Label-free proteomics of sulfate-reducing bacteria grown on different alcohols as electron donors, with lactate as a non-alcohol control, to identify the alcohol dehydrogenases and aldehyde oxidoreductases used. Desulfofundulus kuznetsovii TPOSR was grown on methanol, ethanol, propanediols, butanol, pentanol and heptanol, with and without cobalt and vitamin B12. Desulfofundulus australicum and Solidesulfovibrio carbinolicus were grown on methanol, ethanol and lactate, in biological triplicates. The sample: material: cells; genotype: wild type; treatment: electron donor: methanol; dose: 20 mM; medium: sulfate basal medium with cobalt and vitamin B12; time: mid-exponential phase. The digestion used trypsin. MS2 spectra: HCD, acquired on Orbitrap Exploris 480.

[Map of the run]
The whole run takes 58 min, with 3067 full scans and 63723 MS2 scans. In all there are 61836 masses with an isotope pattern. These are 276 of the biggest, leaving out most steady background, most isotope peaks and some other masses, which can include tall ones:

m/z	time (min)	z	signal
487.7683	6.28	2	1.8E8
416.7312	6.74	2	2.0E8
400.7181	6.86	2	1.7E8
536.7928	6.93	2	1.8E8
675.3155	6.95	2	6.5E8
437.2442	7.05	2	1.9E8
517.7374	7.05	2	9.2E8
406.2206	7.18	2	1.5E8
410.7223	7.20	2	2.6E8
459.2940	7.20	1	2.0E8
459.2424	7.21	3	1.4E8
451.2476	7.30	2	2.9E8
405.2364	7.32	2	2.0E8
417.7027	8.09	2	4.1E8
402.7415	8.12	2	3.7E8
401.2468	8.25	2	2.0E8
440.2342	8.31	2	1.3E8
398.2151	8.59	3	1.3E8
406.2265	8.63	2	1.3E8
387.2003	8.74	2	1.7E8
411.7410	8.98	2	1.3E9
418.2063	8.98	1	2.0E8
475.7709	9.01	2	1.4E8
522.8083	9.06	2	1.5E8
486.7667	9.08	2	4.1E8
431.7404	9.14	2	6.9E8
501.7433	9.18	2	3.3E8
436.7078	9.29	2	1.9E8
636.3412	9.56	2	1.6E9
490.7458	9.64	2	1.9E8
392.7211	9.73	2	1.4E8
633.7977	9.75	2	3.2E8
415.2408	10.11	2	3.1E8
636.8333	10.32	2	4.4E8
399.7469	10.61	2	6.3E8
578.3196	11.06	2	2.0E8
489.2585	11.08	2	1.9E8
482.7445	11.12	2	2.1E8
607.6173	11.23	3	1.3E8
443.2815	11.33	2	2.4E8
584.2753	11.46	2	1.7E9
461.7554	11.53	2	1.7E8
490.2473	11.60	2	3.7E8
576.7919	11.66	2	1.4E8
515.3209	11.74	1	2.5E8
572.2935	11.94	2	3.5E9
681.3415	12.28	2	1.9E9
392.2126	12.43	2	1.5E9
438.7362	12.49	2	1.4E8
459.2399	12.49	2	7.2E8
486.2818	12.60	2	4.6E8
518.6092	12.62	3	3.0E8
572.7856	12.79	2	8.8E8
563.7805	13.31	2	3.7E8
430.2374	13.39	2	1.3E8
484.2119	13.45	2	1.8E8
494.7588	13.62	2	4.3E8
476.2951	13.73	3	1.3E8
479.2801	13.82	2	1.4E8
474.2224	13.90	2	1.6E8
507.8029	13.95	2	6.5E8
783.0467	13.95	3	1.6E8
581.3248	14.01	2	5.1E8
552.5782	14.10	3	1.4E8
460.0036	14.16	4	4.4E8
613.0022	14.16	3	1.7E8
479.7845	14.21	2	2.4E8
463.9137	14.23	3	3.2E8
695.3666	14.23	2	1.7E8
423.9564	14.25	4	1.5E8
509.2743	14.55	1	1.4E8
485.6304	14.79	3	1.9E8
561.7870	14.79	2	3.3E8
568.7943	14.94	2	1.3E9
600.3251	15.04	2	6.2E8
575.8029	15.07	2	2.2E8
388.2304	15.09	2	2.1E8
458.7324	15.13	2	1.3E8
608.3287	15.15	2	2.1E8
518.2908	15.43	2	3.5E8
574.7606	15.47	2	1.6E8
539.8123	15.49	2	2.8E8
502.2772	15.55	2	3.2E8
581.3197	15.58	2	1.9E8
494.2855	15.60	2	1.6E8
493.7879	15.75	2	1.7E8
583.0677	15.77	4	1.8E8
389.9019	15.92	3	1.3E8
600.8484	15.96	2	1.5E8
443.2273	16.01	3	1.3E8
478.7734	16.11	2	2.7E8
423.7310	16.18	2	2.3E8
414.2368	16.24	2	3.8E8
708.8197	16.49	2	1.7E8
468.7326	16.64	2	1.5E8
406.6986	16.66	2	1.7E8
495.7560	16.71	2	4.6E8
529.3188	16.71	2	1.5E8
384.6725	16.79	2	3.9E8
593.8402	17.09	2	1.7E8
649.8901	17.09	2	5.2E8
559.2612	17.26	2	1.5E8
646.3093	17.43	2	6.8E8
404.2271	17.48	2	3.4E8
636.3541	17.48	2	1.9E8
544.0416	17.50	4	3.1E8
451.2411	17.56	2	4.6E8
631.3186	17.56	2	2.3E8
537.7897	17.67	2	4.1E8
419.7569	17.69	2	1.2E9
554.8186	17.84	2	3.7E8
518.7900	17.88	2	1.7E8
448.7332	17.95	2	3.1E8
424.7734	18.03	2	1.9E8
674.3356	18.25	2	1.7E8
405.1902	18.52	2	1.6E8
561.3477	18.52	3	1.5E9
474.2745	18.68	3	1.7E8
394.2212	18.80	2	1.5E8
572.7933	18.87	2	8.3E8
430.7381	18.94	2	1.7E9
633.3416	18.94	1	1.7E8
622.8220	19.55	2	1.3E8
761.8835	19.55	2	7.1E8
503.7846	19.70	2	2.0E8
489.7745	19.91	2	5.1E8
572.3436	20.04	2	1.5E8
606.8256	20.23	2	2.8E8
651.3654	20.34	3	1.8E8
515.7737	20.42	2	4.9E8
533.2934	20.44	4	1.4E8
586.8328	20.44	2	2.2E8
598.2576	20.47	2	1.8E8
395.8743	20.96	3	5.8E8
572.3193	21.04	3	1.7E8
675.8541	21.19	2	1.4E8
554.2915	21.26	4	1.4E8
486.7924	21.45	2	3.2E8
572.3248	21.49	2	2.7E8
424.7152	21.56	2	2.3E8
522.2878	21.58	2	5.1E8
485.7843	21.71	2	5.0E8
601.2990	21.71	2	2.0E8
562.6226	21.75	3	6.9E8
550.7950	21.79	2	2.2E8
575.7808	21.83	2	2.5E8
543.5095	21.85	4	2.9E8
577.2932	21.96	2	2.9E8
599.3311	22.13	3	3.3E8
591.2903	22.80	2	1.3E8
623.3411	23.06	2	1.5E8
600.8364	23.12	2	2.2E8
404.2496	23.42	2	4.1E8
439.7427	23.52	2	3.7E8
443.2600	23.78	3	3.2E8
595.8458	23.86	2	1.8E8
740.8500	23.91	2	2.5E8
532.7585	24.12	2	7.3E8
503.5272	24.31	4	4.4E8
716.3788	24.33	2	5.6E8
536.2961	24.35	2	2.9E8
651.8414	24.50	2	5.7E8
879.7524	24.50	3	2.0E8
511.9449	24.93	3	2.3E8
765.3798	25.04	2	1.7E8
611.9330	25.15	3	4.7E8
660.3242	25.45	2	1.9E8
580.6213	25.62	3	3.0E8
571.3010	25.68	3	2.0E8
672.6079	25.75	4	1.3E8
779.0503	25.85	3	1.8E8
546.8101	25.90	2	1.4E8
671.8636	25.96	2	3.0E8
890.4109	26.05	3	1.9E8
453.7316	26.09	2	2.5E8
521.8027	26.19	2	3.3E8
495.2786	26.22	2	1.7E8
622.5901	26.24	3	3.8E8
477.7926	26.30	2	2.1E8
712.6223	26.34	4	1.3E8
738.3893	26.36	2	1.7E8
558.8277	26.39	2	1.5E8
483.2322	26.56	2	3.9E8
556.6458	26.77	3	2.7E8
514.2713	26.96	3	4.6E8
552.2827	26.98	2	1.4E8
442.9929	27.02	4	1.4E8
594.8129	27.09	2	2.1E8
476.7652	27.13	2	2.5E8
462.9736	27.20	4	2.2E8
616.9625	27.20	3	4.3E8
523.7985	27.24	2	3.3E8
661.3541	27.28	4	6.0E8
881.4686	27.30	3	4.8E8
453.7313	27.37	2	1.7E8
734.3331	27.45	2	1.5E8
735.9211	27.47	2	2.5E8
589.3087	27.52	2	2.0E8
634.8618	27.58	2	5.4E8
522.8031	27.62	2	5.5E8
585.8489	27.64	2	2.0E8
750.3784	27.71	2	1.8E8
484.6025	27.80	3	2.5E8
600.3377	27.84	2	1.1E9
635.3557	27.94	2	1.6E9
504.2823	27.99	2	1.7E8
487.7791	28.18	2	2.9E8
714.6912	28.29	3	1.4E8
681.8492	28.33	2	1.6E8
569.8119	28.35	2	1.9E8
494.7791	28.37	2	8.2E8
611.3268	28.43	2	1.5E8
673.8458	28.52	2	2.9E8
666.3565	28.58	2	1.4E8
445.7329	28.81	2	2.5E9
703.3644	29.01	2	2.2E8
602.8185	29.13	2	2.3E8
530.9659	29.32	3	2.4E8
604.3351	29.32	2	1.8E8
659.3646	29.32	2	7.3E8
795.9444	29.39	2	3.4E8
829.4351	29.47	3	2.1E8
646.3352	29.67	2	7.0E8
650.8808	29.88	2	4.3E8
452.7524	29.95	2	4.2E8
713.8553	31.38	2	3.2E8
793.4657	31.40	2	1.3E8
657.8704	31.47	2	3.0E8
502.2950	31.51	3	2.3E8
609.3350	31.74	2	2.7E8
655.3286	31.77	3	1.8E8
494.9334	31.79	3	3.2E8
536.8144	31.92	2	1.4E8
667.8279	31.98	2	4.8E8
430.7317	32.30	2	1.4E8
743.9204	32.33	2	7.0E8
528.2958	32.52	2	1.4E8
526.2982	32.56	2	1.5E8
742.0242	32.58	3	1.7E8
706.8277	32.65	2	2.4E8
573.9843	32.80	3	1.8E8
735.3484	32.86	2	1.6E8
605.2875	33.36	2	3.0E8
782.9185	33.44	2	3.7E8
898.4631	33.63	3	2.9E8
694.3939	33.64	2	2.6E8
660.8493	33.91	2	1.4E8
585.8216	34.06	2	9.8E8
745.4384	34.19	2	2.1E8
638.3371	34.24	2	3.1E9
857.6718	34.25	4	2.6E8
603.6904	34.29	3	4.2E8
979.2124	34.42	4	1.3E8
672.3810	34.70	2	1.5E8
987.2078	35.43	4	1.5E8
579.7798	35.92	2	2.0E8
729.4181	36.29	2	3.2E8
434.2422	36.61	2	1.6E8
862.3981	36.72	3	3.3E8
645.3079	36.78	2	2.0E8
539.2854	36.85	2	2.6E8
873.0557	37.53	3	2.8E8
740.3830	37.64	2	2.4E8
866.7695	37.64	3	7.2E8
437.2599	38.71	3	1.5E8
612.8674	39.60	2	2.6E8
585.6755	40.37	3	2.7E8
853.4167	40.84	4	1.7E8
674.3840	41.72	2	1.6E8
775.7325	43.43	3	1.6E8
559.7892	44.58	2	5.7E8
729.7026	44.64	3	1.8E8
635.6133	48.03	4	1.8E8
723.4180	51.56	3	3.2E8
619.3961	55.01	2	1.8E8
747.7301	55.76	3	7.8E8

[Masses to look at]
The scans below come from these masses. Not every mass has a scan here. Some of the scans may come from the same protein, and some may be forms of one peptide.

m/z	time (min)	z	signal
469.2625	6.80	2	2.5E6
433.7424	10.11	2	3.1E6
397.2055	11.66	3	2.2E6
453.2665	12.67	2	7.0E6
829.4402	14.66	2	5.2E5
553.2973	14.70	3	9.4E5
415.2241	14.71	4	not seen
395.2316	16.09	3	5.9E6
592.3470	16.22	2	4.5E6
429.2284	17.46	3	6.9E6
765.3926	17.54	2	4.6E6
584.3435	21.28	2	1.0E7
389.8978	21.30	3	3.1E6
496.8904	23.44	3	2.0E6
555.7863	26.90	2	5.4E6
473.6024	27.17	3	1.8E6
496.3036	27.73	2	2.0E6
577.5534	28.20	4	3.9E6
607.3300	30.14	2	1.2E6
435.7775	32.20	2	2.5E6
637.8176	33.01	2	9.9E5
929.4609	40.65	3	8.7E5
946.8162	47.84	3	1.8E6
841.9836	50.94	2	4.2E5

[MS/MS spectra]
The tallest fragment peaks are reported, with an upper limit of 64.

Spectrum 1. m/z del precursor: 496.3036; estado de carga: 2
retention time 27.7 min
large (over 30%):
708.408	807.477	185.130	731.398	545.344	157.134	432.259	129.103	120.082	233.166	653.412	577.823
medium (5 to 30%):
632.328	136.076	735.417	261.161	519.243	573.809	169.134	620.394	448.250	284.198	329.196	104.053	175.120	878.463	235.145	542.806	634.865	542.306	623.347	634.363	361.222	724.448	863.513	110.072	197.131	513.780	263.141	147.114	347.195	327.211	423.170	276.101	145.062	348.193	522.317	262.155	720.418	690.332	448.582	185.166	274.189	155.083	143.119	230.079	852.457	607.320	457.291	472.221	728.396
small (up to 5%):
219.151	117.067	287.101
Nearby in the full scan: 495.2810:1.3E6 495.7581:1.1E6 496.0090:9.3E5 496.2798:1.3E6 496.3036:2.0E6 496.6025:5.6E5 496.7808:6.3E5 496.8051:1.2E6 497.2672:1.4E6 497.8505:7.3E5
Rank 1: ALVYLAVSR
ID confidence: secure
Peak labels:
136.076 Y immonium
157.134 a2
175.120 y1
185.130 b2
262.155 y2
284.198 b3
348.193 int YLA
361.222 y3
432.259 y4
545.344 y5
708.408 y6
807.477 y7

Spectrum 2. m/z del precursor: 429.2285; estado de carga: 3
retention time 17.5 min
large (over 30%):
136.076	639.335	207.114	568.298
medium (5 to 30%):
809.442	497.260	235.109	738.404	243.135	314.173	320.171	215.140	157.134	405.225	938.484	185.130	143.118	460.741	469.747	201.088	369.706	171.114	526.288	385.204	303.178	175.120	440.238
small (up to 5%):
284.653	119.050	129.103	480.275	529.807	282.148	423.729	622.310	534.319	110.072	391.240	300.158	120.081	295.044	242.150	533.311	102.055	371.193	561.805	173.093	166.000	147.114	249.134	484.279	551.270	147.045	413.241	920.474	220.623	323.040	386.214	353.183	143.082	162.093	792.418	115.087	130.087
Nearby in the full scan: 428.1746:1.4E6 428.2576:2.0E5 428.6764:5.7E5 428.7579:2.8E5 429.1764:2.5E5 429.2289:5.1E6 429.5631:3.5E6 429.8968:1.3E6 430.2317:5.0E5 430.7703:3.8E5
Rank 1: YALEAVAAGHQR
ID confidence: secure
Peak labels:
102.055 E immonium
110.072 H immonium
115.087 int AA-CO
136.076 Y immonium
143.082 int AA
143.118 int AV-CO
157.134 int AL-CO
171.114 int AV
173.093 int EA-CO
175.120 y1
185.130 int AL
201.088 int EA
207.114 a2
215.140 int LE-CO
220.623 y3^2+
235.109 b2
242.150 int AVA
243.135 int LE
249.134 y4^2+
282.148 int EAV-H2O
284.653 y5^2+
300.158 int EAV
303.178 y2
314.173 int ALE
320.171 y6^2+
369.706 y7^2+
371.193 int EAVA
405.225 y8^2+
413.241 int LEAV
440.238 y3
460.741 y9-H2O^2+
469.747 y9^2+
497.260 y4
526.288 y10^2+
551.270 y5-NH3
561.805 y11^2+
568.298 y5
622.310 y6-NH3
639.335 y6
738.404 y7
792.418 y8-NH3
809.442 y8
920.474 y9-H2O
938.484 y9

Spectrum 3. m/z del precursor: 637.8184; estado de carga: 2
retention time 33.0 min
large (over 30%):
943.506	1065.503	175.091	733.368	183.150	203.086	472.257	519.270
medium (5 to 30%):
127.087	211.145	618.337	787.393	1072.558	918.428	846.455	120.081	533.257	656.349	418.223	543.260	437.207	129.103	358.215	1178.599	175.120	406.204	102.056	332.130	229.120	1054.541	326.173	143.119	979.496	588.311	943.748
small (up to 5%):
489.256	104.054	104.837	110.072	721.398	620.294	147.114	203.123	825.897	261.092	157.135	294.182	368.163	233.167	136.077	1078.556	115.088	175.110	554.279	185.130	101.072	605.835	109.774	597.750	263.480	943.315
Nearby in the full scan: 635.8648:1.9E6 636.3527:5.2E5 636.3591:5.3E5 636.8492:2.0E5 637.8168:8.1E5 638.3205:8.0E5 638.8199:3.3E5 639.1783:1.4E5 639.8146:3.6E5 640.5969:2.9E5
Rank 1: AMEPLDVTGWR
ID confidence: secure
Peak labels:
102.056 E immonium
104.054 M immonium
175.091 a2
175.120 y1
183.150 int PL-CO
203.086 b2
211.145 int PL
229.120 int LD
261.092 int ME
326.173 int PLD
332.130 b3
418.223 y3
472.257 y8^2+
519.270 y4
618.337 y5
733.368 y6
846.455 y7
943.506 y8
1054.541 y9-H2O
1072.558 y9

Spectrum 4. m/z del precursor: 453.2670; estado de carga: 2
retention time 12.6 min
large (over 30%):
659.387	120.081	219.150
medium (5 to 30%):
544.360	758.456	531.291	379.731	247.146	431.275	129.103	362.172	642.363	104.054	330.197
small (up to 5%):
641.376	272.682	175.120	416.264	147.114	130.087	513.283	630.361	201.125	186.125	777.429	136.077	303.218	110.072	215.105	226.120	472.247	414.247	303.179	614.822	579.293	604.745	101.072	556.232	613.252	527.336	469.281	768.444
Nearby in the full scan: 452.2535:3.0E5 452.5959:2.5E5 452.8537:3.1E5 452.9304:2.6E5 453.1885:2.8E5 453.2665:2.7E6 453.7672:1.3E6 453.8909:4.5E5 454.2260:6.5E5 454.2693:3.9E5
Rank 1: FVDIQRK
ID confidence: secure
Peak labels:
101.072 Q immonium
120.081 F immonium
129.103 y1-H2O
130.087 y1-NH3
147.114 y1
215.105 int VD
219.150 a2
247.146 b2
272.682 y4^2+
303.218 y2
330.197 y5^2+
362.172 b3
379.731 y6^2+
414.247 y3-NH3
431.275 y3
513.283 int DIQR
527.336 y4-NH3
544.360 y4
641.376 y5-H2O
642.363 y5-NH3
659.387 y5
758.456 y6

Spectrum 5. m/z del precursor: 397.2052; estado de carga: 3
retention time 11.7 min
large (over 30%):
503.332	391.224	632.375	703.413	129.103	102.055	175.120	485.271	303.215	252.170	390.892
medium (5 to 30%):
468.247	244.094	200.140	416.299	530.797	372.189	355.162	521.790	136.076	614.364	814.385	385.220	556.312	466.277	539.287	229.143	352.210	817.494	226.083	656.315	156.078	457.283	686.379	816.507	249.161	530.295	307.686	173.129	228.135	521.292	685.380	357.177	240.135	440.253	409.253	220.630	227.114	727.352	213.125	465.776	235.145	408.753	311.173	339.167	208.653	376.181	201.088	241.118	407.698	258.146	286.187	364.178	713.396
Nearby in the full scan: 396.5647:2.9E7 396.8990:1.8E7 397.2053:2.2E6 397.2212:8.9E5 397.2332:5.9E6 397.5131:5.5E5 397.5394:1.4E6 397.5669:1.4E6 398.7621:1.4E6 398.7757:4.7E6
Rank 1: LYVSAGASHER
ID confidence: probable
Peak labels:
102.055 E immonium
136.076 Y immonium
175.120 y1
249.161 a2
364.178 y7^2+
407.698 y8^2+
656.315 y6
727.352 y7
814.385 y8
Likely interfering peptide: KENIAESLKR (3+, m/z 396.56): b2 258.146, y2 303.215, b3 372.189, y3 416.299, b4 485.271, y4 503.332, b5 556.312, y5 632.375, y6 703.413

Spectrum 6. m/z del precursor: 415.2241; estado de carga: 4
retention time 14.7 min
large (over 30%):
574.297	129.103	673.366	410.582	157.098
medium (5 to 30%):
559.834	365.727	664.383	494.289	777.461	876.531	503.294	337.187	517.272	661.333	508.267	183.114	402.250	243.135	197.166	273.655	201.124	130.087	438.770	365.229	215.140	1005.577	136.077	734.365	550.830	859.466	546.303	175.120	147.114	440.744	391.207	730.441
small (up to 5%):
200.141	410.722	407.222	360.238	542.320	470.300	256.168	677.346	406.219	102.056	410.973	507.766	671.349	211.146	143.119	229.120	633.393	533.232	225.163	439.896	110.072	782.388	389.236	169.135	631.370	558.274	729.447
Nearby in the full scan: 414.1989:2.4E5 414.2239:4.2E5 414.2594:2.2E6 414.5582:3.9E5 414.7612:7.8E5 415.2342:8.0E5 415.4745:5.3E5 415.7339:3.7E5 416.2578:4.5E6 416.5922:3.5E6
Rank 1: QVLTHGYVVDGEGRK
ID confidence: probable
Peak labels:
102.056 E immonium
110.072 H immonium
129.103 y1-H2O
130.087 y1-NH3
136.077 Y immonium
147.114 y1
200.141 a2
273.655 y5^2+
360.238 y3
391.207 b7-H2O^2+
410.722 p-H2O^4+
410.973 p-NH3^4+
439.896 y12^3+
440.744 b8-H2O^2+
546.303 y5
661.333 y6
782.388 b7-NH3
859.466 y8

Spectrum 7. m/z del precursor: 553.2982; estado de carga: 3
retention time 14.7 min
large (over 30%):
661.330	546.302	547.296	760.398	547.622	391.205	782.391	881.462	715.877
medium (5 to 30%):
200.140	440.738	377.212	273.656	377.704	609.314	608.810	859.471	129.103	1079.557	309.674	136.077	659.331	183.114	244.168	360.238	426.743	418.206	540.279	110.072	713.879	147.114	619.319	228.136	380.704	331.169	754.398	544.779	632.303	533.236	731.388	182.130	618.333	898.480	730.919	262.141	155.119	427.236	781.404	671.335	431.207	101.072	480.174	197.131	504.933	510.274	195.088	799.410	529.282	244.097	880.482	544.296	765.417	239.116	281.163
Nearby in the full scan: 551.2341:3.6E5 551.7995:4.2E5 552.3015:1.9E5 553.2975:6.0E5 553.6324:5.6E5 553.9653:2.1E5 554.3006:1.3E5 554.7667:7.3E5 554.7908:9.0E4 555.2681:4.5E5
Same neutral mass as scan 6, in a different charge state and at about the same time. The peaks in common include that scan's y1, y3, y5, y5^2+, y6 and y8.
Rank 1: QVLTHGYVVDGEGRK
ID confidence: secure
Peak labels:
101.072 a1
110.072 H immonium
129.103 y1-H2O
136.077 Y immonium
147.114 y1
195.088 int HG
200.140 a2
228.136 b2
239.116 int TH
244.097 int GEG
273.656 y5^2+
281.163 b5-H2O^2+
309.674 b6-H2O^2+
331.169 y6^2+
360.238 y3
380.704 y7^2+
391.205 b7-H2O^2+
440.738 b8-H2O^2+
529.282 y5-NH3
540.279 y10^2+
546.302 y5
547.296 p-H2O^3+
547.622 p-NH3^3+
608.810 y11^2+
609.314 y11^2+ M+1
618.333 b6-H2O
619.319 b6-NH3
659.331 y12^2+
661.330 y6
715.877 y13^2+
760.398 y7
765.417 y14^2+
781.404 b7-H2O
782.391 b7-NH3
799.410 b7
859.471 y8
880.482 b8-H2O
881.462 b8-NH3
898.480 b8
1079.557 y10

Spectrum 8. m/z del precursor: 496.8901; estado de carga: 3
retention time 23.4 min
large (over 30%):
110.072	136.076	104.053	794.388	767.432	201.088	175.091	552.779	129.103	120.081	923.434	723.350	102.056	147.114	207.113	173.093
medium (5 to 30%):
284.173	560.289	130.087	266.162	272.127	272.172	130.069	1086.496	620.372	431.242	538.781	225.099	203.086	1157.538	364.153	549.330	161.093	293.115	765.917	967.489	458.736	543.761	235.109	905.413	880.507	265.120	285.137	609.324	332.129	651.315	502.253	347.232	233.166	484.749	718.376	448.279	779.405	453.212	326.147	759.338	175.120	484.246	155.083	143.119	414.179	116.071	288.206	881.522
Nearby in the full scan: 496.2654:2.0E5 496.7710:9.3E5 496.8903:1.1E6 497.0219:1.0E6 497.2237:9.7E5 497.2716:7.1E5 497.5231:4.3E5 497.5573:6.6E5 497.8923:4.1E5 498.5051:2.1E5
Rank 1: MAEAYEAYEFHK
ID confidence: secure
Peak labels:
102.056 E immonium
104.053 M immonium
110.072 H immonium
120.081 F immonium
129.103 y1-H2O
130.087 y1-NH3
136.076 Y immonium
147.114 y1
173.093 int AE-CO
175.091 a2
201.088 int AE
203.086 b2
207.113 int AY-CO
235.109 int AY
265.120 int YE-CO
266.162 y2-H2O
272.127 int AEA
284.173 y2
285.137 int FH
293.115 int YE
332.129 b3
364.153 int EAY
414.179 int EFH
431.242 y3
453.212 y7-H2O^2+
560.289 y4
723.350 y5
794.388 y6
905.413 y7-H2O
923.434 y7
1086.496 y8
1157.538 y9
Likely interfering peptide: TSHKPSSLEHIFATTSLK (4+, m/z 496.77): b3 326.147, y3 347.232, y4 448.279, y5 549.330, y7 767.432, b9 967.489

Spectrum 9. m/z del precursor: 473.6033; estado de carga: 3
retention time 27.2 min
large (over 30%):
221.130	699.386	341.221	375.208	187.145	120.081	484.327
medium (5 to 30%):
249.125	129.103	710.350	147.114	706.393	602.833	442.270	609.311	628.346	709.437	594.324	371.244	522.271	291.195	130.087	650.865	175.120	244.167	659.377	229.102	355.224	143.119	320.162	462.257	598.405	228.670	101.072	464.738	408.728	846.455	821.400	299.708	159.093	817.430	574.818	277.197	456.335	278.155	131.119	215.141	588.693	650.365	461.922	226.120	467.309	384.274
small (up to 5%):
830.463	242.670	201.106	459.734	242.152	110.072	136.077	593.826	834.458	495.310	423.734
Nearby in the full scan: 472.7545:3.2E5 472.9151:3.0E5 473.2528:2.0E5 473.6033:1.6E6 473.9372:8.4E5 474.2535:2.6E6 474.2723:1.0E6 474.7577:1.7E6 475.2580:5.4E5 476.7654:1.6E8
Rank 1: TLRLPQTSFPMK
ID confidence: secure
Peak labels:
101.072 Q immonium
120.081 F immonium
129.103 y1-H2O
130.087 y1-NH3
147.114 y1
187.145 a2
201.106 int PM-CO
215.141 b2
226.120 int PQ
229.102 int PM
242.670 b4^2+
278.155 y2
291.195 b5^2+
355.224 b6^2+
371.244 b3
375.208 y3
456.335 a4
484.327 b4
495.310 int RLPQ
522.271 y4
593.826 y10-H2O^2+
594.324 y10-NH3^2+
602.833 y10^2+
609.311 y5
650.365 y11-H2O^2+
650.865 y11-NH3^2+
659.377 y11^2+
709.437 b6
710.350 y6
821.400 y7-NH3
Likely interfering peptide: TFAWTPPK (2+, m/z 474.26): y2 244.167, b2 249.125, b3 320.162, y3 341.221, y4 442.270, y5 628.346, y6 699.386, y7 846.455

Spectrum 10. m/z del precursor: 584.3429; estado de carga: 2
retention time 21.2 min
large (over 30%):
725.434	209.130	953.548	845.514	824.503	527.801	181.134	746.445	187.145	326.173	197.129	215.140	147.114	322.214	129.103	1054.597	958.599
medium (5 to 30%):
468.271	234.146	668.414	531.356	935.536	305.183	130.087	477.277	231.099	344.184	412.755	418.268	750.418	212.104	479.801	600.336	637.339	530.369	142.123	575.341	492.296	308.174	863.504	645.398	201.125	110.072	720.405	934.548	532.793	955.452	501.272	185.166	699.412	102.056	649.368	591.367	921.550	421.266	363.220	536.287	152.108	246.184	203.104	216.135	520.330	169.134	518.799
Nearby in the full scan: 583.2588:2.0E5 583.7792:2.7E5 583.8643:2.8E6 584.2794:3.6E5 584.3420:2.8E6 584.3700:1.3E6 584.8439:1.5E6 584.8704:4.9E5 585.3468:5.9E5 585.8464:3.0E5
Rank 1: LTEVGHLLASK
ID confidence: secure
Peak labels:
102.056 E immonium
110.072 H immonium
129.103 y1-H2O
130.087 y1-NH3
147.114 y1
187.145 a2
197.129 b2-H2O
203.104 int TE-CO
215.140 b2
216.135 y2-H2O
231.099 int TE
234.146 y2
305.183 y3
308.174 int GHL
326.173 b3-H2O
344.184 b3
363.220 y7^2+
412.755 y8^2+
418.268 y4
468.271 y9-H2O^2+
477.277 y9^2+
518.799 y10-H2O^2+
527.801 y10^2+
531.356 y5
575.341 p-H2O^2+
637.339 b6
668.414 y6
725.434 y7
750.418 b7
824.503 y8
863.504 b8
934.548 b9
935.536 y9-H2O
953.548 y9
1054.597 y10

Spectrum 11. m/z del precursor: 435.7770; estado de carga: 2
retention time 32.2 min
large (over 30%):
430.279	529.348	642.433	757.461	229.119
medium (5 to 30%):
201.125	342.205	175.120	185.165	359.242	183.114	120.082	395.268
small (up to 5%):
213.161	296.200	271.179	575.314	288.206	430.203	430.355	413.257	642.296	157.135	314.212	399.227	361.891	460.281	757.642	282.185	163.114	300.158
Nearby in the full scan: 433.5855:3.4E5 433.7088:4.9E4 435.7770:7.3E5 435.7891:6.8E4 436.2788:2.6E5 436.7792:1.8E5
Rank 1: LDLVAALR
ID confidence: secure
Peak labels:
175.120 y1
185.165 int LV-CO
201.125 a2
213.161 int LV
229.119 b2
271.179 y2-NH3
288.206 y2
314.212 a3
342.205 b3
359.242 y3
399.227 int DLVA
413.257 y4-NH3
430.279 y4
529.348 y5
642.433 y6
757.461 y7

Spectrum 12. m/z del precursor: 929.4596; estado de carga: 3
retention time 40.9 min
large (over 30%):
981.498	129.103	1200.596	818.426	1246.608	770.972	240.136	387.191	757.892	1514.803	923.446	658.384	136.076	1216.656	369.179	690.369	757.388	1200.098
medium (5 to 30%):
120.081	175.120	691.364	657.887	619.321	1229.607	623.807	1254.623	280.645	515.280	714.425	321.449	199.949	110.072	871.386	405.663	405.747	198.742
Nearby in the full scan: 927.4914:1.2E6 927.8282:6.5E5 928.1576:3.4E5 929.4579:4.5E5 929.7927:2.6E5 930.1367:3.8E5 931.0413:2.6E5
Rank 1: EKEPETLKYWADNSIYQAMLEAR at M+1
ID confidence: favoured
Competing matches: EKEPETLKYWADN[Deamidated]SIYQAMLEAR [outside chance]
Peak labels (top candidate):
136.076 Y immonium
175.120 y1
240.136 b2-H2O
369.179 b3-H2O
387.191 b3
690.369 y6
818.426 y7
923.446 p-NH3^3+
981.498 y8
1200.098 y20^2+
1200.596 y20^2+ M+1

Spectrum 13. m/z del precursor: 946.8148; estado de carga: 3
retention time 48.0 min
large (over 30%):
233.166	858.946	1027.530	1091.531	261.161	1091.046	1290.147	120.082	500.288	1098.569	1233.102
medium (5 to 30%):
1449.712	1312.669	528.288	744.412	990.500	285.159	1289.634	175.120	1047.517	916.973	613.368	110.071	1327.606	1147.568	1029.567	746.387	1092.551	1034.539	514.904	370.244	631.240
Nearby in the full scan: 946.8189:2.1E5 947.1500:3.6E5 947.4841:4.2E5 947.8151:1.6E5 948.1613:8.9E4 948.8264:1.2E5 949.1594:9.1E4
Rank 1: FILGNLSDFDPAVHDVAPADMLPLDR
ID confidence: secure
Peak labels:
110.071 H immonium
120.082 F immonium
175.120 y1
233.166 a2
261.161 b2
285.159 int LGN
500.288 y4
528.288 b5-NH3
613.368 y5
744.412 y6
858.946 y16^2+
990.500 b19^2+
1027.530 y9
1047.517 y19^2+
1098.569 y10
1147.568 y21^2+
1233.102 y23^2+
1289.634 y24^2+
1312.669 y12
1449.712 y13

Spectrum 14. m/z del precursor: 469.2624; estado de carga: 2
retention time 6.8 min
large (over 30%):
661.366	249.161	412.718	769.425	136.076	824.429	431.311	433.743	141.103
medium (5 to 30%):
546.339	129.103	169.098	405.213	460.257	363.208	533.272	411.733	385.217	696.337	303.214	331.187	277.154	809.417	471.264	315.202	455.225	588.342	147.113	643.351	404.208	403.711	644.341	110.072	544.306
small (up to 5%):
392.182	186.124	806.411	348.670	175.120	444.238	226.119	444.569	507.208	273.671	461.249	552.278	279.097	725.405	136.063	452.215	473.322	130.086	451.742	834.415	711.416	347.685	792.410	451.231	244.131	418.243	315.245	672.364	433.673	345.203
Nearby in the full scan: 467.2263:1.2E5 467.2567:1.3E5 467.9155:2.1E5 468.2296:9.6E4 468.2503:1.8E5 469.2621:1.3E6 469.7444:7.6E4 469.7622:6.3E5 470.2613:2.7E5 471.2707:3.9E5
Rank 1: LYDDKRK
ID confidence: secure
Peak labels:
129.103 y1-H2O
130.086 y1-NH3
136.076 Y immonium
147.113 y1
244.131 int DK
249.161 a2
273.671 y4^2+
277.154 b2
279.097 int YD
303.214 y2
331.187 y5^2+
392.182 b3
403.711 y6-H2O^2+
404.208 y6-NH3^2+
412.718 y6^2+
431.311 y3
460.257 p-H2O^2+
507.208 b4
546.339 y4
643.351 y5-H2O
644.341 y5-NH3
661.366 y5
806.411 y6-H2O
824.429 y6

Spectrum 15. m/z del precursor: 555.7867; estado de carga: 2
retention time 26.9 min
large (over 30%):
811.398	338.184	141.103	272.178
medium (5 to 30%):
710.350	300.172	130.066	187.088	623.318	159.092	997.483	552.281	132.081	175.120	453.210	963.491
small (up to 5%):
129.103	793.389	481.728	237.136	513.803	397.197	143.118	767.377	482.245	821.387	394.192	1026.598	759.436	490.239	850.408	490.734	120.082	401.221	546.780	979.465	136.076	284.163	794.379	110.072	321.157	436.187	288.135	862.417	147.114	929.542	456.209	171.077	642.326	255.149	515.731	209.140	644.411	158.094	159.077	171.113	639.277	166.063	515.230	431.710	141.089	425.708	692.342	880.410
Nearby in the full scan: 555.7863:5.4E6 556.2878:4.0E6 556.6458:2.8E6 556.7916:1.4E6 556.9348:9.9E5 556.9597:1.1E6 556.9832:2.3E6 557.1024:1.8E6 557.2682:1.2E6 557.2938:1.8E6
Rank 1: LWTSAVDYR
ID confidence: secure
Peak labels:
136.076 Y immonium
143.118 int AV-CO
158.094 y1-NH3
159.077 int SA
159.092 W immonium
171.113 int AV
175.120 y1
272.178 a2
288.135 int WT
300.172 b2
321.157 y2-NH3
338.184 y2
397.197 y7-H2O^2+
401.221 b3
436.187 y3-NH3
453.210 y3
490.239 y8-H2O^2+
490.734 y8-NH3^2+
546.780 p-H2O^2+
552.281 y4
623.318 y5
692.342 y6-H2O
710.350 y6
793.389 y7-H2O
794.379 y7-NH3
811.398 y7
979.465 y8-H2O
997.483 y8
Likely interfering peptide: VHIYEPGLDELVKR (3+, m/z 556.65): b2 237.136, b5 642.326, y5 644.411, y6 759.436, y8 929.542, y9 1026.598

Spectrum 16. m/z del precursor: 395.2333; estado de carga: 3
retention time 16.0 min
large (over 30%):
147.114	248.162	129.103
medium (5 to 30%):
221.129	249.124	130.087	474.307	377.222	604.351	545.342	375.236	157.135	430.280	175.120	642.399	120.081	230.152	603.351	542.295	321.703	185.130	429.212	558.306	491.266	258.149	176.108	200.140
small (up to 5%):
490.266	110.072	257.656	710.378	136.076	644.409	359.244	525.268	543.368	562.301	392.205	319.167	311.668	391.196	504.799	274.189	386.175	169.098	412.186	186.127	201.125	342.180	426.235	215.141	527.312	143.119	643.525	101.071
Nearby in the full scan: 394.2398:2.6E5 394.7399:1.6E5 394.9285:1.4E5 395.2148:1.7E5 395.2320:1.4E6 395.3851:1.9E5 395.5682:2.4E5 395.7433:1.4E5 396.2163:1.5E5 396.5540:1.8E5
Rank 1: GKENLPAVTVR
ID confidence: secure
Peak labels:
169.098 b2-NH3
175.120 y1
186.127 b2
274.189 y2
311.668 b6-NH3^2+
321.703 y6^2+
375.236 y3
412.186 b4-NH3
429.212 b4
474.307 y4
491.266 y9-NH3^2+
525.268 b5-NH3
542.295 b5
545.342 y5
642.399 y6
710.378 b7

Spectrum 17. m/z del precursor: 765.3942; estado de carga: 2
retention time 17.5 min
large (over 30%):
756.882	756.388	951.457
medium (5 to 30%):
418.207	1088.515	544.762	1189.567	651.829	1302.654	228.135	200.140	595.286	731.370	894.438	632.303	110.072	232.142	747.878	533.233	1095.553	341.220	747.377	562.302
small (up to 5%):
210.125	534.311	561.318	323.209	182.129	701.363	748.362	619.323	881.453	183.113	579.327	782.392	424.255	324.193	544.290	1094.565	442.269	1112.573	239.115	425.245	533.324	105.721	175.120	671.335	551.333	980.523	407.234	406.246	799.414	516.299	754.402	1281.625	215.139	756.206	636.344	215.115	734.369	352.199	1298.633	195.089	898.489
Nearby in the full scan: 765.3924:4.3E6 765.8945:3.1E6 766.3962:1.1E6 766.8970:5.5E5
Compared with scan 6, this peptide measures about 128.09 Da lighter. Shifted by that mass: that scan's y3 to 232.142 (y2 here), y5 to 418.207 (y4 here), y6 to 533.233 (y5 here), y8 to 731.370 (y7 here).
Rank 1: QVLTHGYVVDGEGR
ID confidence: secure
Peak labels:
110.072 H immonium
175.120 y1
195.089 int HG
200.140 a2
210.125 b2-H2O
215.115 y2-NH3
215.139 int LT
228.135 b2
232.142 y2
239.115 int TH
323.209 b3-H2O
324.193 b3-NH3
341.220 b3
352.199 int LTH
418.207 y4
424.255 b4-H2O
425.245 b4-NH3
442.269 b4
533.233 y5
544.762 y10^2+
551.333 a5
561.318 b5-H2O
562.302 b5-NH3
579.327 b5
595.286 y11^2+
619.323 b6-NH3
632.303 y6
636.344 b6
651.829 y12^2+
701.363 y13^2+
731.370 y7
756.388 p-H2O^2+
756.882 p-NH3^2+
782.392 b7-NH3
799.414 b7
881.453 b8-NH3
894.438 y8
898.489 b8
951.457 y9
980.523 b9-NH3
1088.515 y10
1094.565 b10-H2O
1095.553 b10-NH3
1112.573 b10
1189.567 y11
1281.625 b12-NH3
1298.633 b12
1302.654 y12

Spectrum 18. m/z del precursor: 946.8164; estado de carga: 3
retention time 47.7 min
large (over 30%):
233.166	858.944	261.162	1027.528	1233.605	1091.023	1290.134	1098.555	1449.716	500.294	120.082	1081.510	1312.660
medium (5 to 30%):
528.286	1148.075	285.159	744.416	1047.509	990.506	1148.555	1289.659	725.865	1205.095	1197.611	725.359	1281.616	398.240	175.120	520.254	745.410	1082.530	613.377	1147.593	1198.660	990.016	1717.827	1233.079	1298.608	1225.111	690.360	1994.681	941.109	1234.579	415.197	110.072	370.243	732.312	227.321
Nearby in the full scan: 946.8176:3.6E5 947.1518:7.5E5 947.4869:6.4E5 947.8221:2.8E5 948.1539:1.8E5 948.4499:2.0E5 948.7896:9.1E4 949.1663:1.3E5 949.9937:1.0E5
Same precursor as scan 13 and at about the same time. Recurring here: that scan's y9, y10, y12, y13, y16^2+, y19^2+, y23^2+ and y24^2+.
Rank 1: FILGNLSDFDPAVHDVAPADMLPLDR
ID confidence: secure
Peak labels:
110.072 H immonium
120.082 F immonium
175.120 y1
233.166 a2
261.162 b2
285.159 int LGN
398.240 int ILGN
520.254 int PAVHD
528.286 b5-NH3
613.377 y5
725.359 y13^2+
725.865 y13^2+ M+1
744.416 y6
745.410 b7
858.944 y16^2+
990.506 b19^2+
1027.528 y9
1047.509 y19^2+
1091.023 y20^2+
1098.555 y10
1197.611 y11
1233.079 y23^2+
1289.659 y24^2+
1312.660 y12
1449.716 y13

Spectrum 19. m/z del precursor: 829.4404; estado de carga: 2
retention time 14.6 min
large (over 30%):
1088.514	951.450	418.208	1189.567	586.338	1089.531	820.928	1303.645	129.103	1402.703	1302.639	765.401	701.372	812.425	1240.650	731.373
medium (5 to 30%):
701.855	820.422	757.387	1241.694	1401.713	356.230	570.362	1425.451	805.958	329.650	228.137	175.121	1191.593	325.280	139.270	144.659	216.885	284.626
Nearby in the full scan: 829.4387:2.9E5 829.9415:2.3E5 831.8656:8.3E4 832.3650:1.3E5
Relative to scan 17, this peptide measures about 128.09 Da heavier. Shared peaks include scan 17's y1, y4, y7, y9, y10, y11, y12 and y13^2+. Shifted by that mass: scan 17's b2 to 356.230 (b3 here), b4 to 570.362 (b5 here), b10 to 1240.650 (b11 here).
Rank 1: KQVLTHGYVVDGEGR
ID confidence: secure
Peak labels:
175.121 y1
356.230 b3
418.208 y4
570.362 b5
701.372 y13^2+
731.373 y7
765.401 y14^2+
820.422 p-H2O^2+
820.928 p-NH3^2+
951.450 y9
1088.514 y10
1189.567 y11
1240.650 b11
1302.639 y12
1303.645 y12 M+1
1401.713 y13

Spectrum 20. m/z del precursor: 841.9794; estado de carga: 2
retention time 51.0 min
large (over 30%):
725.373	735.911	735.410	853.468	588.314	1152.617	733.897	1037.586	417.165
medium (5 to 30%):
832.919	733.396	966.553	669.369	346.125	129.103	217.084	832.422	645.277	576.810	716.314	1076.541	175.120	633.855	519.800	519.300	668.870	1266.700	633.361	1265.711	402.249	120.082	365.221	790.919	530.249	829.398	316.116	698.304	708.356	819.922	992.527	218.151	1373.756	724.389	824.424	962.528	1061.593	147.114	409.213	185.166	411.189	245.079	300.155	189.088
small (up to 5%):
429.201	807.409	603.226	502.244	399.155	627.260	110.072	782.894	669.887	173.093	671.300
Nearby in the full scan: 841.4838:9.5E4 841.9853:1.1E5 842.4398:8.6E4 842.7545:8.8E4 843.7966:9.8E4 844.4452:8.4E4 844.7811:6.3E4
Rank 1: unassigned

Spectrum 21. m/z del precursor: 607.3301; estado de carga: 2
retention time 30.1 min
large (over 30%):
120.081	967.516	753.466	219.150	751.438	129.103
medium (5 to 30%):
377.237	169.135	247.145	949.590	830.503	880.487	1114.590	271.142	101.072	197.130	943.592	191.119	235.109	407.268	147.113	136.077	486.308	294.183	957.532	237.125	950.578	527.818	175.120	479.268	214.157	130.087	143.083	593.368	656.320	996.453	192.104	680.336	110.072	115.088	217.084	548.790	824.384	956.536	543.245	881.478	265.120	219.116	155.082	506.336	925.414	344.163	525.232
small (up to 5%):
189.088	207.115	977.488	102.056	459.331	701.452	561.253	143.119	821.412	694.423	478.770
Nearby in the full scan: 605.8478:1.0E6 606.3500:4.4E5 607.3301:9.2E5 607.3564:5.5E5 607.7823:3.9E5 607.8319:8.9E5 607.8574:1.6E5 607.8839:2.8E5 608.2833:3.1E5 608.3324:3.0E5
Rank 1: VFSEGTSVLFK
ID confidence: secure
Peak labels:
102.056 E immonium
120.081 F immonium
129.103 y1-H2O
130.087 y1-NH3
147.113 y1
189.088 int TS
207.115 int FS-CO
217.084 int SE
219.150 a2
235.109 int FS
247.145 b2
294.183 y2
407.268 y3
506.336 y4
548.790 y10-H2O^2+
593.368 y5
694.423 y6
751.438 y7
880.487 y8
967.516 y9
1114.590 y10

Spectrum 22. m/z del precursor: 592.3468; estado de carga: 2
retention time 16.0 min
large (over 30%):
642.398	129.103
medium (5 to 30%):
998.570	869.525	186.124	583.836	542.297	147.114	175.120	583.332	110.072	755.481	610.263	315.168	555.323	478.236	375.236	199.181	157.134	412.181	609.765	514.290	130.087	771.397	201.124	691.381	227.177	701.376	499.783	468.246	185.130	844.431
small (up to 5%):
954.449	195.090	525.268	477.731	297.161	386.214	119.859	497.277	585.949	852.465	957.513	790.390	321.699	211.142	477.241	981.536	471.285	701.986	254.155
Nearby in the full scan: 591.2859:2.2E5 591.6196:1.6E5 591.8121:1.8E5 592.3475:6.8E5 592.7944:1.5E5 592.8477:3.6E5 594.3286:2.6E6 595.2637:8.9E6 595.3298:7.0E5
Same neutral mass as scan 16, in a different charge state and at about the same time. Shared peaks include that scan's b2, b5, y1, y3, y6 and y6^2+.
Rank 1: GKENLPAVTVR
ID confidence: secure
Peak labels:
175.120 y1
186.124 b2
201.124 int VT
297.161 b3-H2O
315.168 b3
321.699 y6^2+
375.236 y3
412.181 b4-NH3
499.783 y9^2+
525.268 b5-NH3
542.297 b5
555.323 y10-NH3^2+
583.836 p-NH3^2+
642.398 y6
755.481 y7
869.525 y8
981.536 y9-NH3
998.570 y9

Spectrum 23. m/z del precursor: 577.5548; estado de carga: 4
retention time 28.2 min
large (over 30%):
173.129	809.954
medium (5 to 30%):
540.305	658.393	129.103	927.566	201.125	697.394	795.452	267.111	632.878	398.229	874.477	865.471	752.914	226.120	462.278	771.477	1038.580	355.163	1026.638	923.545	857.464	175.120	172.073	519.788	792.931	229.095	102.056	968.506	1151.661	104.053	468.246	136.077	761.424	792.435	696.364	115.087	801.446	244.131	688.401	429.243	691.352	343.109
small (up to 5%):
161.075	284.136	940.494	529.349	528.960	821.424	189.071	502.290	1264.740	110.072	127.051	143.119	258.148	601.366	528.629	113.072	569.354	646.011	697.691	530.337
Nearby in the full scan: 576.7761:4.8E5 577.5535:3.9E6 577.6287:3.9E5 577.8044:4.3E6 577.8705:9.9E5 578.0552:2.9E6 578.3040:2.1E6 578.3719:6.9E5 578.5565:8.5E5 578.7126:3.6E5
Rank 1: SLGNGMEPQEIIDKHGAEILR
ID confidence: secure
Peak labels:
102.056 E immonium
104.053 M immonium
110.072 H immonium
161.075 int GM-CO
172.073 int GN
173.129 a2
175.120 y1
189.071 int GM
201.125 b2
226.120 int PQ
229.095 int GNG
244.131 int DK
258.148 b3
355.163 b4-NH3
398.229 y7^2+
462.278 y8^2+
468.246 int PQEI
519.788 y9^2+
530.337 y4
540.305 y14^3+
601.366 y5
632.878 y11^2+
646.011 y17^3+
658.393 y6
688.401 y12-H2O^2+
696.364 int PQEIID
697.394 y12^2+
752.914 y13-NH3^2+
761.424 y13^2+
795.452 y7
801.446 y14-NH3^2+
809.954 y14^2+
865.471 y15-H2O^2+
874.477 y15^2+
923.545 y8
968.506 y17^2+
1038.580 y9
1151.661 y10
1264.740 y11
Likely interfering peptide: KVGVLEGILAR (2+, m/z 577.87): y5 529.349, y7 771.477, y9 927.566, y10 1026.638

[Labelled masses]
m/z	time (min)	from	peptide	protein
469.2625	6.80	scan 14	LYDDKRK	CreA family protein (A0A4P6I5Q7)
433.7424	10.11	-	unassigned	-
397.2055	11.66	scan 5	LYVSAGASHER	ileS
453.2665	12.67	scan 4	FVDIQRK	ileS
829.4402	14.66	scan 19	KQVLTHGYVVDGEGR	ileS
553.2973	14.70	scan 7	QVLTHGYVVDGEGRK	ileS
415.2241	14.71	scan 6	QVLTHGYVVDGEGRK	ileS
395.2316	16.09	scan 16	GKENLPAVTVR	ileS
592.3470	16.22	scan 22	GKENLPAVTVR	ileS
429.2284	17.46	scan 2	YALEAVAAGHQR	ileS
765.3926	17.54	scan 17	QVLTHGYVVDGEGR	ileS
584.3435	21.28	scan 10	LTEVGHLLASK	ileS
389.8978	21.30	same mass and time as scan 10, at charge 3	LTEVGHLLASK	ileS
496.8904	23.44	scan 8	MAEAYEAYEFHK	ileS
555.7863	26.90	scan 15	LWTSAVDYR	ileS
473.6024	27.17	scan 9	TLRLPQTSFPMK	ileS
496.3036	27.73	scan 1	ALVYLAVSR	CreA family protein (A0A4P6I5Q7)
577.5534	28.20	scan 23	SLGNGMEPQEIIDKHGAEILR	ileS
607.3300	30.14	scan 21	VFSEGTSVLFK	CreA family protein (A0A4P6I5Q7)
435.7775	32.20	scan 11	LDLVAALR	ileS
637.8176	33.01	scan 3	AMEPLDVTGWR	ileS
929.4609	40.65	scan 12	EKEPETLKYWADNSIYQAMLEAR at M+1 (uncertain)	ileS
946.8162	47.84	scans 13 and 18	FILGNLSDFDPAVHDVAPADMLPLDR	ileS
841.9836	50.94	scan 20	unassigned	-

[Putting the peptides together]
- Scans 1, 14 and 21: 3 peptides of CreA family protein (C3Y92_04785, A0A4P6I5Q7, Solidesulfovibrio carbinolicus). These scans cover residues 102-112 and 119-134 of its 151 residues.
- Scans 2, 3, 4, 5, 6, 7, 8, 9, 10, 11, 12, 13, 15, 16, 17, 18, 19, 22 and 23: 16 peptides of Isoleucine--tRNA ligase (ileS, A0A4P6HQX8, Solidesulfovibrio carbinolicus). These scans cover residues 8-19, 24-46, 115-125, 135-141, 386-396, 594-609, 613-642, 668-717, 742-752, 798-808 and 817-824 of its 940 residues.